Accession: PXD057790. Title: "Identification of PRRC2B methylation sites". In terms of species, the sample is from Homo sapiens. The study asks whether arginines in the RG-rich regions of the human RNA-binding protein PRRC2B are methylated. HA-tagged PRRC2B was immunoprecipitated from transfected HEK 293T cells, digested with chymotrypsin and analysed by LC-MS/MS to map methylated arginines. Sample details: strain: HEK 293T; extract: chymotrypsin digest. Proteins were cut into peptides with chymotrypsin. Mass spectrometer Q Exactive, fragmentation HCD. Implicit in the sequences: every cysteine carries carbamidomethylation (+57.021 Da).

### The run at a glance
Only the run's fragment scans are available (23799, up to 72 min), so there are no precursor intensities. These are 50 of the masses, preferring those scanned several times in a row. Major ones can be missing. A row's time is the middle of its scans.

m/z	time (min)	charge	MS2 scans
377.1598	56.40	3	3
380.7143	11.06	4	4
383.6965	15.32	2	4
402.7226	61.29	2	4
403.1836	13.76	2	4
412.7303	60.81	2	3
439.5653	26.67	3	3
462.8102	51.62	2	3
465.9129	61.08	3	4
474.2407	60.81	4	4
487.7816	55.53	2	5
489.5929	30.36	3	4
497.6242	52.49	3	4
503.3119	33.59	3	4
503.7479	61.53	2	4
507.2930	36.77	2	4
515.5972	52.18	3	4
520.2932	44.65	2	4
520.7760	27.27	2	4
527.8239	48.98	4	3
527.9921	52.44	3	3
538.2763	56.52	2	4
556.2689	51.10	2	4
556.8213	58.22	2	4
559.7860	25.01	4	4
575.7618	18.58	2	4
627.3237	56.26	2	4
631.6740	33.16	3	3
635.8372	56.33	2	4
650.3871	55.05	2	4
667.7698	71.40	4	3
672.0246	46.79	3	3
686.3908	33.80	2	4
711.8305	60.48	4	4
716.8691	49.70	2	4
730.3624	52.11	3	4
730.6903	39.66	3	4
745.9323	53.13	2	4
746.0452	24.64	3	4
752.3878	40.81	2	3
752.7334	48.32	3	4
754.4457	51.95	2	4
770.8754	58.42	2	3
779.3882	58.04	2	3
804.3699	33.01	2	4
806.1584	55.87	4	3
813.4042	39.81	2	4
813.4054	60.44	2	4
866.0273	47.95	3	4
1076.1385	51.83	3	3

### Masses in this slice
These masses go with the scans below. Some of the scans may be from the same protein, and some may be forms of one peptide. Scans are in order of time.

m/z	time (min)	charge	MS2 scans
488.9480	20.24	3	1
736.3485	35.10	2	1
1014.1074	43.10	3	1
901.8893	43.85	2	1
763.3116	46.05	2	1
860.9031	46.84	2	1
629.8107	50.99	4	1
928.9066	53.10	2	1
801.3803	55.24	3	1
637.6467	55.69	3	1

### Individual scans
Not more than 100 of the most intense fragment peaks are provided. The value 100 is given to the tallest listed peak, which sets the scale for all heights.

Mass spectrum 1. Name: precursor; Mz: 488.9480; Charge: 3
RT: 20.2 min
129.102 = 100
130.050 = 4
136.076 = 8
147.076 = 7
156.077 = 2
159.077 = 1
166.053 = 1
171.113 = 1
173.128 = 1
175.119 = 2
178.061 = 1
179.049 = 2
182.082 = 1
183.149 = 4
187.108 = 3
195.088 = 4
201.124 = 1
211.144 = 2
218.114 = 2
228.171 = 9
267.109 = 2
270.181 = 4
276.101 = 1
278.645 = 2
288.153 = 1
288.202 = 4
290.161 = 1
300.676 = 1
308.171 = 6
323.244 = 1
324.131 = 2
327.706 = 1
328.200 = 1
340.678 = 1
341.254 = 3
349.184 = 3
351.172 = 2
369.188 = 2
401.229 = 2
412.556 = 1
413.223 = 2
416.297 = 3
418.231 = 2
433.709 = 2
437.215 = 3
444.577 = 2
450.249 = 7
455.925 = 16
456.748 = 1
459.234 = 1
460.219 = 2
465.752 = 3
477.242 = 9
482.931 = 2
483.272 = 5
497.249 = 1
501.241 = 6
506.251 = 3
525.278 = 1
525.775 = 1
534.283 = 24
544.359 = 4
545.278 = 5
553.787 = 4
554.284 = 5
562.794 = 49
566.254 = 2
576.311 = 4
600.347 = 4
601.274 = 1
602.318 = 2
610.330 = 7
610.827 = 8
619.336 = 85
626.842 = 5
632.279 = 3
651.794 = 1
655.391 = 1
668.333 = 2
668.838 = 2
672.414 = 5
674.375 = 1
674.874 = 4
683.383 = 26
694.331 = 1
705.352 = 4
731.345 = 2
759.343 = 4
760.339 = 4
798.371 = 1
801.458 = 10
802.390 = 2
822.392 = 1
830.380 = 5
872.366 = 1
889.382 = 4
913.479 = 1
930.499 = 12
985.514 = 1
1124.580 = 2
Interpreted peaks: y2 +RL = 288.202; y3 +K = 416.297; y4 +Q = 544.359; y5 +Q = 672.414; y6 +E = 801.458; y6++ = 401.229; y7 +E = 930.499; y7++ = 465.752; y8++ +H = 534.283; y9 +G = 1124.580; y9++ = 562.794; y10++ +L = 619.336; y10+++ = 413.223; y11++ +K = 683.383; y11+++ = 455.925; b2 +VK = 228.171; b3 +L = 341.254; y5-NH3 = 655.391; y5-NH3++ = 328.200; y7-NH3 = 913.479; y7-H2O++ = 456.748; y8-NH3++ = 525.775; y9-H2O++ = 553.787; y9-NH3++ = 554.284; y10-H2O++ = 610.330; y10-NH3++ = 610.827; y11-H2O++ = 674.375; y11-NH3++ = 674.874; b2-NH3 = 211.144; b3-H2O = 323.244; precursor-NH3+++ = 483.272; int LG = 171.113; int GH = 195.088; int HE = 267.109; int LGH = 308.171; int GHE = 324.131; int LGHE = 437.215
Shortlist:
* VKLGHEEQQKRL (prob. 99%)
From: Reticulocalbin-2 (RCN2, Q14257)

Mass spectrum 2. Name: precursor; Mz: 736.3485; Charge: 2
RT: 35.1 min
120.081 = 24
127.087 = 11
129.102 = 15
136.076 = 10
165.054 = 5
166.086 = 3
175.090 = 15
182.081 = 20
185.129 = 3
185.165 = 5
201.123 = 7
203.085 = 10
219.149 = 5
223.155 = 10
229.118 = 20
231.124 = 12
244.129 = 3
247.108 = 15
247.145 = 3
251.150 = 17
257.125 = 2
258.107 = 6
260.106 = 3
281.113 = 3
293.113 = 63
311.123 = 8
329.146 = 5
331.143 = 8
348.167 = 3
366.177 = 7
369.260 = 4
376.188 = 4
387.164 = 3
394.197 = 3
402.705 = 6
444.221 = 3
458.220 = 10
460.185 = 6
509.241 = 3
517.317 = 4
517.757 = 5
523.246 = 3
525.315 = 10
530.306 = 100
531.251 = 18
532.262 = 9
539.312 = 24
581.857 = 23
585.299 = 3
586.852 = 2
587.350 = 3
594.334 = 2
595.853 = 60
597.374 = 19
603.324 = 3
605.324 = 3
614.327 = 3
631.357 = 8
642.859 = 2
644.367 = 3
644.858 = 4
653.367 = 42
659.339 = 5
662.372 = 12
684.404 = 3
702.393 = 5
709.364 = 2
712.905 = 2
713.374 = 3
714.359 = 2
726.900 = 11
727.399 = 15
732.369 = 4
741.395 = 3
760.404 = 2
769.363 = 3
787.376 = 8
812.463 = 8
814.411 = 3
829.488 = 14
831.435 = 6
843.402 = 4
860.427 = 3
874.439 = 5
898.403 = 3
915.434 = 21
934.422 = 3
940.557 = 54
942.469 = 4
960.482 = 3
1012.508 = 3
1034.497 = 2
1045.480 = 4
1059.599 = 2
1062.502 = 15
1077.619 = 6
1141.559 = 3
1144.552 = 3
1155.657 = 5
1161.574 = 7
Interpreted peaks: y1 +Y = 182.081; y2 +E = 311.123; y8 = 1012.508; y9 +E = 1141.559; b2 +AM = 203.085; b3 +Q = 331.143; b4 +E = 460.185; b7 +AKQ = 787.376; b8 +Q = 915.434; b8++ = 458.220; b9 +F = 1062.502; b10 +V = 1161.574; y2-H2O = 293.113; b7-H2O = 769.363; b8-NH3 = 898.403; b9-NH3 = 1045.480; b9-NH3++ = 523.246; b10-NH3 = 1144.552; a2 = 175.090; int QEA = 329.146; int FVE = 376.188; immonium F = 120.081; immonium Y = 136.076
Shortlist:
* AMQEAKQQFVEY (prob. 99%)
From: Reticulocalbin-2 (RCN2, Q14257)
Probable second peptide in the scan: IVRLDSQKHIDF/2 at m/z 735.91, with y1 = 166.086; y2 = 281.113; b3 = 369.260; y3 = 394.197; b5 = 597.374; b6 = 684.404; b7 = 812.463; y7 = 874.439; b8 = 940.557; b9 = 1077.619

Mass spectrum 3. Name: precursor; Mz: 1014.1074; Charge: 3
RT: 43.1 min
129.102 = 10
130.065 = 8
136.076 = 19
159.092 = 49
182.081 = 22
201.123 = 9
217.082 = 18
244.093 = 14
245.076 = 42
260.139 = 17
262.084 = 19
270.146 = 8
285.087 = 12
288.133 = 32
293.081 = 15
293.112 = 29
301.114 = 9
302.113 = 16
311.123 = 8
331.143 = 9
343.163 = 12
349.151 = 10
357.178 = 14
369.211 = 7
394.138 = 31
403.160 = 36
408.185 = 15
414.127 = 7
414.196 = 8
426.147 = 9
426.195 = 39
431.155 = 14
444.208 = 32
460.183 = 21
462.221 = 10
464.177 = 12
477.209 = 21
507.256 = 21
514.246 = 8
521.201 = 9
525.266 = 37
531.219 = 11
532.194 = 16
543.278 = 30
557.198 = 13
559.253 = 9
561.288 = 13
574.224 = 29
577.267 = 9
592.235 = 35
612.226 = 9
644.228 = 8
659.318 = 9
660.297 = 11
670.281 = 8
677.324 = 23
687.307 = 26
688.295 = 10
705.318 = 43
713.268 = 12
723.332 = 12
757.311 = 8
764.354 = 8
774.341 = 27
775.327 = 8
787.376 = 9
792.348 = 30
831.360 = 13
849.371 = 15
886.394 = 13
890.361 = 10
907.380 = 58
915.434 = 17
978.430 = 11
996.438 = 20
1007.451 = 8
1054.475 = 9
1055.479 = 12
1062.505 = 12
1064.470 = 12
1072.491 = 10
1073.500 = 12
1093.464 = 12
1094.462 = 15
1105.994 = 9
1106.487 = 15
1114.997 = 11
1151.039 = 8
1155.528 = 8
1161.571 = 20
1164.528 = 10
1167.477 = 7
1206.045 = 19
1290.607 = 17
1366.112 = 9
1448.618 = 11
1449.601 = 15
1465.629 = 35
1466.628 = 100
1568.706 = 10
Relative to scan 2, the neutral mass is about 1568.62 Da heavier. Recurring here: that scan's b3, b4, b7, b8, b9, b10, y1 and y2.
Interpreted peaks: y1 +Y = 182.081; y2 +E = 311.123; y3 +D = 426.147; y4 +W = 612.226; y5 +T = 713.268; b3 +AMQ = 331.143; b4 +E = 460.183; b5 +A = 531.219; b6 +K = 659.318; b7 +Q = 787.376; b8 +Q = 915.434; b9 +F = 1062.505; b10 +V = 1161.571; b11 +E = 1290.607; b13 +YD = 1568.706; b18++ = 1064.470; b19++ +T = 1114.997; b20++ +V = 1164.528; y2-H2O = 293.112; b19-H2O++ = 1105.994; b19-NH3++ = 1106.487; b20-H2O++ = 1155.528; b21-H2O++ = 1206.045; int TWD = 403.160; int WDE = 431.155; immonium Y = 136.076; immonium W = 159.092
Shortlist:
* AMQEAKQQFVEYDKNSDDTVTWDEY (prob. 99%)
From: Reticulocalbin-2 (RCN2, Q14257)

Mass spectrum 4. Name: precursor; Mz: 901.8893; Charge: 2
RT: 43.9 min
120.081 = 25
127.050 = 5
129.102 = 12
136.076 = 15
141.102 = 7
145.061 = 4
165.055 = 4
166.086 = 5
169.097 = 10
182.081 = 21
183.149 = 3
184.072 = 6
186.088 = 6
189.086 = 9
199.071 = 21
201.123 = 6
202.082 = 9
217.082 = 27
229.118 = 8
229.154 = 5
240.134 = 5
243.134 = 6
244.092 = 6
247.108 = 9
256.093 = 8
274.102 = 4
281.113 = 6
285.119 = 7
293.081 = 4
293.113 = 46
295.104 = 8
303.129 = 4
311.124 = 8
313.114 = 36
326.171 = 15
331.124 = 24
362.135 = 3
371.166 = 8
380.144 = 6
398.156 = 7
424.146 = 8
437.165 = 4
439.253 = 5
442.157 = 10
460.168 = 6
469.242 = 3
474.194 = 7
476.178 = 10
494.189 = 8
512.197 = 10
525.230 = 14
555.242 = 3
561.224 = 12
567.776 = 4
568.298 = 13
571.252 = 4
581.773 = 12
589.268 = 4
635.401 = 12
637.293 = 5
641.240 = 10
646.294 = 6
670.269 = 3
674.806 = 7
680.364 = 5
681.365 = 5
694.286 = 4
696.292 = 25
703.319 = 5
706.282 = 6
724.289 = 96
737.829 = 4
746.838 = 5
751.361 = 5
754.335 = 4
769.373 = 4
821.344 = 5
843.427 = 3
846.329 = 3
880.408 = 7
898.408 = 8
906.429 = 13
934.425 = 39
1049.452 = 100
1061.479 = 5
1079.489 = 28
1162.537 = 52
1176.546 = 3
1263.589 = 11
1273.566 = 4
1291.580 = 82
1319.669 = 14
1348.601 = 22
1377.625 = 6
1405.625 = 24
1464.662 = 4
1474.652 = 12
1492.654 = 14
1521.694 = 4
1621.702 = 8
Interpreted peaks: y1 +Y = 182.081; y2 +E = 311.124; y3 +S = 398.156; y5 +GG = 512.197; y6 +E = 641.240; y10 = 1079.489; b4 = 474.194; b5 +S = 561.224; b6 +Y = 724.289; b7 +P = 821.344; b8 +L = 934.425; b9 +D = 1049.452; b9++ = 525.230; b10 +L = 1162.537; b10++ = 581.773; b11 +E = 1291.580; b11++ = 646.294; b12 +G = 1348.601; b12++ = 674.806; b13 +G = 1405.625; b13++ = 703.319; b14 +S = 1492.654; b14++ = 746.838; b15 +E = 1621.702; y2-H2O = 293.113; y3-H2O = 380.144; y4-H2O = 437.165; y5-H2O = 494.189; y10-H2O = 1061.479; b6-H2O = 706.282; b11-H2O = 1273.566; b11-H2O++ = 637.293; b14-H2O = 1474.652; b14-H2O++ = 737.829; a6 = 696.292; a8 = 906.429; a11 = 1263.589; a13 = 1377.625; a14 = 1464.662; int GS-H2O = 127.050; int GS = 145.061; int GGS-H2O = 184.072; int SE-CO = 189.086; int SE-H2O = 199.071; int LD-CO = 201.123; int GGS = 202.082; int SE = 217.082; int LD = 229.118; int LE = 243.134; int EGG = 244.092; int GSE-H2O = 256.093; int GSE = 274.102; int PLD = 326.171; int EGGS = 331.124; int PLDL = 439.253; int PLDLE = 568.298; immonium Y = 136.076
Shortlist:
* DSDRSYPLDLEGGSEY (prob. 99%)
From: tRNA (cytidine(32)/guanosine(34)-2'-O)-methyltransferase (FTSJ1, Q9UET6)

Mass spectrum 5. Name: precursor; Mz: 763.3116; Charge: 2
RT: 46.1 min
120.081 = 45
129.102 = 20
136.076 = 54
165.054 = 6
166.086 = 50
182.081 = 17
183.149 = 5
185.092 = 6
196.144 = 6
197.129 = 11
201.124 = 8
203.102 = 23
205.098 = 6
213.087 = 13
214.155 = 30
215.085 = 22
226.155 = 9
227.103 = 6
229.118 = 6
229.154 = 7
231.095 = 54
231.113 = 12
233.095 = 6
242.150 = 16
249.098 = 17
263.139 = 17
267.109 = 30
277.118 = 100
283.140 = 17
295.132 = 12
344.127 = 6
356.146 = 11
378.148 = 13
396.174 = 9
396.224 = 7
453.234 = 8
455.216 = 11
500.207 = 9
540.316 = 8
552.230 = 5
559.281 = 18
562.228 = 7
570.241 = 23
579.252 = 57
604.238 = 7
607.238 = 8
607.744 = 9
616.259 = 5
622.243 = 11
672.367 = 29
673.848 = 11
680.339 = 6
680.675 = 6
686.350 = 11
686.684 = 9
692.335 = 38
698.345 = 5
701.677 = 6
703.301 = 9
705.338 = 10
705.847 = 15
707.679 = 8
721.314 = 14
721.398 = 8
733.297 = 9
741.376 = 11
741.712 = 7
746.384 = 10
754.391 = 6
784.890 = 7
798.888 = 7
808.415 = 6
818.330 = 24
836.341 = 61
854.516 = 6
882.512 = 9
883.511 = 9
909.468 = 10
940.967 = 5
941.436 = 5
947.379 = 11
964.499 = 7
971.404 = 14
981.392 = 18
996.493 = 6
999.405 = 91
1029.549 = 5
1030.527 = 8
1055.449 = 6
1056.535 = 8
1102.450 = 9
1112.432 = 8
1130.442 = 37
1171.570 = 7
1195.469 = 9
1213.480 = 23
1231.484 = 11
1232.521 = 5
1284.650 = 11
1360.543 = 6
Interpreted peaks: y1 +F = 166.086; y2 +E = 295.132; y3 +T = 396.174; b2 +EH = 267.109; b5 +PEE = 622.243; b6 +V = 721.314; b7 +D = 836.341; b8 +Y = 999.405; b8++ = 500.207; b9 +M = 1130.442; b10 +T = 1231.484; b10++ = 616.259; b11 +E = 1360.543; y2-H2O = 277.118; b2-H2O = 249.098; b5-H2O = 604.238; b6-H2O = 703.301; b7-H2O = 818.330; b8-H2O = 981.392; b9-H2O = 1112.432; b10-H2O = 1213.480; b10-H2O++ = 607.238; a8 = 971.404; a9 = 1102.450; int EV-CO = 201.124; int TE-CO = 203.102; int TE-H2O = 213.087; int MT-H2O = 215.085; int PE = 227.103; int EV = 229.118; int TE = 231.095; int MT = 233.095; int PEE = 356.146; int PEEV = 455.216; int PEEVD = 570.241; immonium F = 120.081; immonium Y = 136.076; b10-H2O++ isotope = 607.744
Shortlist:
* EHPEEVDYMTEF (prob. 99%)
From: Reticulocalbin-2 (RCN2, Q14257)
Probable second peptide in the scan: QILDFTSPKQSVY/2 at m/z 763.40, with y1 = 182.081; b2 = 242.150; y7 = 808.415; y8 = 909.468; y9 = 1056.535; y10 = 1171.570; y11 = 1284.650

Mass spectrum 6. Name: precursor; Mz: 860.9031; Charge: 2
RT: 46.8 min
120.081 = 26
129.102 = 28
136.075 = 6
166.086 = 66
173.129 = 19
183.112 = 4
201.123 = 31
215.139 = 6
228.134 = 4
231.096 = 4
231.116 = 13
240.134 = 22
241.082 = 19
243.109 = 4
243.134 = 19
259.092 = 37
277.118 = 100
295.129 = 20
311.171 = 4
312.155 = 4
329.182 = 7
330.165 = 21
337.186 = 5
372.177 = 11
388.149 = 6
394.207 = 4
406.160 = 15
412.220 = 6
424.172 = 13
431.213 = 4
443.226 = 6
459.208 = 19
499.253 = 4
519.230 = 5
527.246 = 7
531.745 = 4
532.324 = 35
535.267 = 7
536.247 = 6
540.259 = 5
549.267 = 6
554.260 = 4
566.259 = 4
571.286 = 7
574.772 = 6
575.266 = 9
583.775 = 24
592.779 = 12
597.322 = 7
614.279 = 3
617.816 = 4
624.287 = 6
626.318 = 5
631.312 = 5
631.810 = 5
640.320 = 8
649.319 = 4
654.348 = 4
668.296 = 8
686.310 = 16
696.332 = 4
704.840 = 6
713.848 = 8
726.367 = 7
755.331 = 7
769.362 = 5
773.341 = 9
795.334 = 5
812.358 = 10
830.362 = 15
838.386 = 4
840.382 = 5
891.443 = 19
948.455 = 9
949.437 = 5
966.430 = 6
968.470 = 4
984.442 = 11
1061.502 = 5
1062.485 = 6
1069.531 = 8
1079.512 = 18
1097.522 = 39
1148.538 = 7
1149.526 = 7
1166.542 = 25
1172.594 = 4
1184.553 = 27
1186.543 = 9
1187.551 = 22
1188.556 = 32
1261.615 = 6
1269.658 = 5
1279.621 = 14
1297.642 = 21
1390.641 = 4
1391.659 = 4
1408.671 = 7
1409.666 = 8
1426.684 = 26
Interpreted peaks: y1 +F = 166.086; y2 +E = 295.129; y3 +E = 424.172; y5 +SL = 624.287; y8 +PGL = 891.443; y9 +G = 948.455; b3 +EKA = 329.182; b4 +N = 443.226; b5 +Q = 571.286; b6 +D = 686.310; b7 +S = 773.341; b8 +G = 830.362; b10 +PG = 984.442; b11 +L = 1097.522; b11++ = 549.267; b12 +S = 1184.553; b12++ = 592.779; b13 +L = 1297.642; b13++ = 649.319; b14 +E = 1426.684; b14++ = 713.848; y2-H2O = 277.118; y3-H2O = 406.160; b2-H2O = 240.134; b3-H2O = 311.171; b3-NH3 = 312.155; b5-NH3 = 554.260; b6-H2O = 668.296; b7-H2O = 755.331; b8-H2O = 812.358; b10-H2O = 966.430; b11-H2O = 1079.512; b11-H2O++ = 540.259; b12-H2O = 1166.542; b12-H2O++ = 583.775; b13-H2O = 1279.621; b13-H2O++ = 640.320; b14-H2O = 1408.671; b14-NH3 = 1409.666; b14-H2O++ = 704.840; b15-H2O++ = 769.362; a11 = 1069.531; int LS-CO = 173.129; int LS-H2O = 183.112; int LS = 201.123; int LE-CO = 215.139; int EE-CO = 231.096; int EE-H2O = 241.082; int NQ = 243.109; int LE = 243.134; int EE = 259.092; int SLE = 330.165; int LEE = 372.177; int QDSG = 388.149; int SLEE = 459.208; int PGLSLE = 597.322; immonium F = 120.081
Shortlist:
* EKANQDSGPGLSLEEF (prob. 99%)
From: Reticulocalbin-2 (RCN2, Q14257)

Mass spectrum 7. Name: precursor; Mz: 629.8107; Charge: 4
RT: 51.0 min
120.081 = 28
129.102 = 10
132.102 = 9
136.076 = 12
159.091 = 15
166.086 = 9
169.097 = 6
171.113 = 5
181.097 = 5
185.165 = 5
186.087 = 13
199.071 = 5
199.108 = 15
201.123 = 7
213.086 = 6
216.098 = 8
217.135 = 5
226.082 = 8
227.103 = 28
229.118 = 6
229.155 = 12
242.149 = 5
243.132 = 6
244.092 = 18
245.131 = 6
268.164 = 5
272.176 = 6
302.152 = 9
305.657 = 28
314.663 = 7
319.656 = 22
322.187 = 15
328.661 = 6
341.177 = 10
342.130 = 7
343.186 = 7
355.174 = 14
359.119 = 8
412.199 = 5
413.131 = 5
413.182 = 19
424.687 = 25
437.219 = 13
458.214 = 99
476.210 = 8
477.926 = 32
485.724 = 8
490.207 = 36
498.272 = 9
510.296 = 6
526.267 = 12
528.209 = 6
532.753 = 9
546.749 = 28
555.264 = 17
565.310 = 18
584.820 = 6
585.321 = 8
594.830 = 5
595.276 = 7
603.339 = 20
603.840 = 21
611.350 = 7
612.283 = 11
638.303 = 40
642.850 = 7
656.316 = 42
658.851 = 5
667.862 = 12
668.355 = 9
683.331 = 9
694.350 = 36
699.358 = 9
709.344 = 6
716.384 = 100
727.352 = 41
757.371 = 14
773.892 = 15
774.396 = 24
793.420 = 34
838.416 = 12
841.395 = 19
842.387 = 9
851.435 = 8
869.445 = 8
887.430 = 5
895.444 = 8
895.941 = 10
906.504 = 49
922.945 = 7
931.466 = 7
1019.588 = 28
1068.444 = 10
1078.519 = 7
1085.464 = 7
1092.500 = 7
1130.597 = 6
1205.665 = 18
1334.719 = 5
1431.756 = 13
Interpreted peaks: y1 +F = 166.086; y2 +R = 322.187; y3 +D = 437.219; y4 +K = 565.310; y5 +E = 694.350; y6 +V = 793.420; y7 +L = 906.504; y8 +I = 1019.588; y8++ = 510.296; y9 +W = 1205.665; y9++ = 603.339; y10 +E = 1334.719; y10++ = 667.862; y11 +P = 1431.756; y11++ = 716.384; y11+++ = 477.926; y12++ +D = 773.892; y13++ +E = 838.416; y14++ +N = 895.444; b2 +RW = 343.186; b3 +D = 458.214; b4 +P = 555.264; b5 +T = 656.316; b5++ = 328.661; b6 +A = 727.352; b7 +N = 841.395; b8++ +E = 485.724; b9 +D = 1085.464; y9-NH3++ = 594.830; y10-H2O++ = 658.851; y18-H2O++ = 1078.519; b5-H2O = 638.303; b5-H2O++ = 319.656; b6-H2O = 709.344; b6-H2O++ = 355.174; b7-H2O++ = 412.199; b9-NH3 = 1068.444; a6 = 699.358; int PT-CO = 171.113; int PT-H2O = 181.097; int AN = 186.087; int PT = 199.108; int VE-CO = 201.123; int DP = 213.086; int NE-CO = 216.098; int NE-H2O = 226.082; int PE = 227.103; int VE = 229.118; int NE = 244.092; int EDP = 342.130; int NED = 359.119; int PEW = 413.182; int PEWI = 526.267; int DPEW = 528.209; immonium F = 120.081; immonium W = 159.091; y9++ isotope = 603.840; y12++ isotope = 774.396; y14++ isotope = 895.941
Shortlist:
* RWDPTANEDPEWILVEKDRF (prob. 99%)
From: Reticulocalbin-2 (RCN2, Q14257)

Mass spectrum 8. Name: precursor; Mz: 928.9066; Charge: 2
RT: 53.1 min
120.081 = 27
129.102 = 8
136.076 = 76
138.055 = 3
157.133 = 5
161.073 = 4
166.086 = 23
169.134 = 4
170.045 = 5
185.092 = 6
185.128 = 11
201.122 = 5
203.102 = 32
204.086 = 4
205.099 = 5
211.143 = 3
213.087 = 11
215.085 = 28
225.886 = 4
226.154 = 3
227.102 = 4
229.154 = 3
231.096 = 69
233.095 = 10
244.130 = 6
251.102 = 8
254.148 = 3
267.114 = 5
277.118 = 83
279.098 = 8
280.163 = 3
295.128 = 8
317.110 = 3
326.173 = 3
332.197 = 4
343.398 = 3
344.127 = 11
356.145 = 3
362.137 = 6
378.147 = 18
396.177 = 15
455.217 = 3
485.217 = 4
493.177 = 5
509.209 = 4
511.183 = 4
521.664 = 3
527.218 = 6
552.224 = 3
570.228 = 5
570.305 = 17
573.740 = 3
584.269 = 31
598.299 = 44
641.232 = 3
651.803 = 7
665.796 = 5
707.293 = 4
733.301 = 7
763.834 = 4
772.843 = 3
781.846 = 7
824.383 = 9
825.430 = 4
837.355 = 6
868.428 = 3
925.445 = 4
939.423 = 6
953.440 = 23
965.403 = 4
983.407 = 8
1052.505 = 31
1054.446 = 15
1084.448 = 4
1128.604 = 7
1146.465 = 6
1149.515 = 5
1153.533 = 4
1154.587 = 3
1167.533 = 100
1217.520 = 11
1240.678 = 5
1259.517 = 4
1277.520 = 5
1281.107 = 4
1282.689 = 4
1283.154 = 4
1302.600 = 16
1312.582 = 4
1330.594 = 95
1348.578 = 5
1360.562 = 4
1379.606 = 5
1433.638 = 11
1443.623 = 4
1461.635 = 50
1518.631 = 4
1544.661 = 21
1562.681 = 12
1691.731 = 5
Against scan 5, this peptide measures about 331.19 Da heavier. The peaks in common include that scan's y1, y2 and y3. Shifted by that mass: scan 5's b2 to 598.299 (b5 here), b5 to 953.440 (b8 here), b6 to 1052.505 (b9 here), b7 to 1167.533 (b10 here), b8 to 1330.594 (b11 here).
Interpreted peaks: y1 +F = 166.086; y2 +E = 295.128; y3 +T = 396.177; y4 +M = 527.218; y10 = 1259.517; b2 +IA = 185.128; b3 +F = 332.197; b5 +EH = 598.299; b8 +PEE = 953.440; b9 +V = 1052.505; b10 +D = 1167.533; b10++ = 584.269; b11 +Y = 1330.594; b11++ = 665.796; b12 +M = 1461.635; b13 +T = 1562.681; b13++ = 781.846; b14 +E = 1691.731; y2-H2O = 277.118; y4-H2O = 509.209; b10-H2O = 1149.515; b11-H2O = 1312.582; b12-H2O = 1443.623; b13-H2O = 1544.661; b13-H2O++ = 772.843; b14-H2O++ = 837.355; a2 = 157.133; a5 = 570.305; a8 = 925.445; a11 = 1302.600; a12 = 1433.638; int TE-CO = 203.102; int MT-CO = 205.099; int TE-H2O = 213.087; int MT-H2O = 215.085; int PE = 227.102; int TE = 231.096; int MT = 233.095; int DY-CO = 251.102; int DY = 279.098; int MTE-H2O = 344.127; int PEE = 356.145; int MTE = 362.137; int PEEV = 455.217; int AFEH = 485.217; int DYMT = 511.183; int PEEVDY = 733.301; immonium F = 120.081; immonium Y = 136.076
Shortlist:
* IAFEHPEEVDYMTEF (prob. 99%)
From: Reticulocalbin-2 (RCN2, Q14257)

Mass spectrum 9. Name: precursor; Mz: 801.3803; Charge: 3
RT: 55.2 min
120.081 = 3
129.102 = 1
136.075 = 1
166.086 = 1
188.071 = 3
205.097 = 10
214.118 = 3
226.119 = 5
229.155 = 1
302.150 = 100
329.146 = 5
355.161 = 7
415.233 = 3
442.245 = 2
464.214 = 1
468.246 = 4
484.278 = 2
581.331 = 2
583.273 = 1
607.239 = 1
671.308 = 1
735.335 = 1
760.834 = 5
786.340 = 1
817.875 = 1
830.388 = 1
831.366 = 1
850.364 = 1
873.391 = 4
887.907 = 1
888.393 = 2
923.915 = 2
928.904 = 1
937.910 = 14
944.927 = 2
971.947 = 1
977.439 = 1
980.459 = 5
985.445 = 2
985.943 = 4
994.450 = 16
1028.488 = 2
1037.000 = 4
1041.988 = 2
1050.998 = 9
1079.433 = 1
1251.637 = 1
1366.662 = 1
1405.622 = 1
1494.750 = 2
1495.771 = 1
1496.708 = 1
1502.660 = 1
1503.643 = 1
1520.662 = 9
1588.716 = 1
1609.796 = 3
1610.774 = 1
Interpreted peaks: y1 +W = 205.097; y2 +P = 302.150; y3 +L = 415.233; b2 +VN = 214.118; b3 +D = 329.146; b5 +YD = 607.239; b6 +K = 735.335; b7 +D = 850.364; b9 +ND = 1079.433; b12 +GRL = 1405.622; b13 +D = 1520.662; b13++ = 760.834; b15++ +PQ = 873.391; b16++ +E = 937.910; b17++ +L = 994.450; b18++ +L = 1050.998; y8-NH3 = 980.459; y17-H2O++ = 1028.488; b13-H2O = 1502.660; b13-NH3 = 1503.643; b16-H2O++ = 928.904; b17-H2O++ = 985.445; b17-NH3++ = 985.943; b18-H2O++ = 1041.988; int PQ = 226.119; int PQE = 355.161; int PQEL = 468.246; int QELL = 484.278; int PQELL = 581.331; immonium Y = 136.075
Shortlist:
* VNDYDKDNDGRLDPQELLPW (prob. 99%)
From: Reticulocalbin-2 (RCN2, Q14257)

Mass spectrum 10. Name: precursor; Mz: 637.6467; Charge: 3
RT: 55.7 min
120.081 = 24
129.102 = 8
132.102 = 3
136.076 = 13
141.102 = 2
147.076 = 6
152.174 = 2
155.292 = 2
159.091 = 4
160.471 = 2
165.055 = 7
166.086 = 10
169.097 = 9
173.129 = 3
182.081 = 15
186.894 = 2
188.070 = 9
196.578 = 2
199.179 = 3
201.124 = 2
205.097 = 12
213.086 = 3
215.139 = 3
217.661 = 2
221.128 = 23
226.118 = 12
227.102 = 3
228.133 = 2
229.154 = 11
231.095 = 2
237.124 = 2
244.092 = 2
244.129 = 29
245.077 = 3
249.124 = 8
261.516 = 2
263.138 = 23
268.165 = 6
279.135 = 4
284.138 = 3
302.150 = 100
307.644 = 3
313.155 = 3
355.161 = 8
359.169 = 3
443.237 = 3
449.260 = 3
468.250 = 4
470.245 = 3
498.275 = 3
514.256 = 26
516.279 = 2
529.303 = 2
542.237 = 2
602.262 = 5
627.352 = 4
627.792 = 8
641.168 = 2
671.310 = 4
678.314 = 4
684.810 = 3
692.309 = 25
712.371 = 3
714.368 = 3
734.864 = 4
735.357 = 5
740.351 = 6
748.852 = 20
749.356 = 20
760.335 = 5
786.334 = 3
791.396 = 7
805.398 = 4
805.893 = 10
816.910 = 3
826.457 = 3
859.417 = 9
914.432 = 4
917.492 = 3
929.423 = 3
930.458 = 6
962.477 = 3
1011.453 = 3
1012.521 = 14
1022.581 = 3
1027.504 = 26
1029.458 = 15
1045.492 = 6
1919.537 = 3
Against scan 9, this peptide measures about 491.20 Da lighter. Recurring here: scan 9's y1 and y2. Shifted by that mass, divided by the ion's charge: that scan's b6 to 244.129 (b2 here), b12 to 914.432 (b8 here), b13 to 1029.458 (b9 here), b15++ to 627.792 (b11++ here), b16++ to 692.309 (b12++ here).
Interpreted peaks: y1 +W = 205.097; y2 +P = 302.150; b2 +DK = 244.129; b8 = 914.432; b9 +D = 1029.458; b11++ +PQ = 627.792; b12++ +E = 692.309; b13++ +L = 748.852; b14++ +L = 805.398; y2-H2O = 284.138; b2-H2O = 226.118; b2-NH3 = 227.102; b9-H2O = 1011.453; int PQE = 355.161; immonium W = 159.091; b13++ isotope = 749.356
Shortlist:
* DKDNDGRLDPQELLPW (prob. 99%)
From: Reticulocalbin-2 (RCN2, Q14257)

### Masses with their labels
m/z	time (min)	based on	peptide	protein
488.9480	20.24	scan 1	VKLGHEEQQKRL	RCN2
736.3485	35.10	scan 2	AMQEAKQQFVEY	RCN2
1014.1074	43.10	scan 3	AMQEAKQQFVEYDKNSDDTVTWDEY	RCN2
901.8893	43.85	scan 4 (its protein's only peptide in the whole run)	DSDRSYPLDLEGGSEY	FTSJ1 (rests on one peptide)
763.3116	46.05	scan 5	EHPEEVDYMTEF	RCN2
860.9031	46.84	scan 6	EKANQDSGPGLSLEEF	RCN2
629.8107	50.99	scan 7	RWDPTANEDPEWILVEKDRF	RCN2
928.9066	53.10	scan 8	IAFEHPEEVDYMTEF	RCN2
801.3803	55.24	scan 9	VNDYDKDNDGRLDPQELLPW	RCN2
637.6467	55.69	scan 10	DKDNDGRLDPQELLPW	RCN2

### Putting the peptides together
- Scans 1, 2, 3, 5, 6, 7, 8, 9 and 10: 9 peptides of Reticulocalbin-2 (RCN2, Q14257). These scans cover residues 55-66, 98-122, 159-189 and 216-255 of its 317 residues.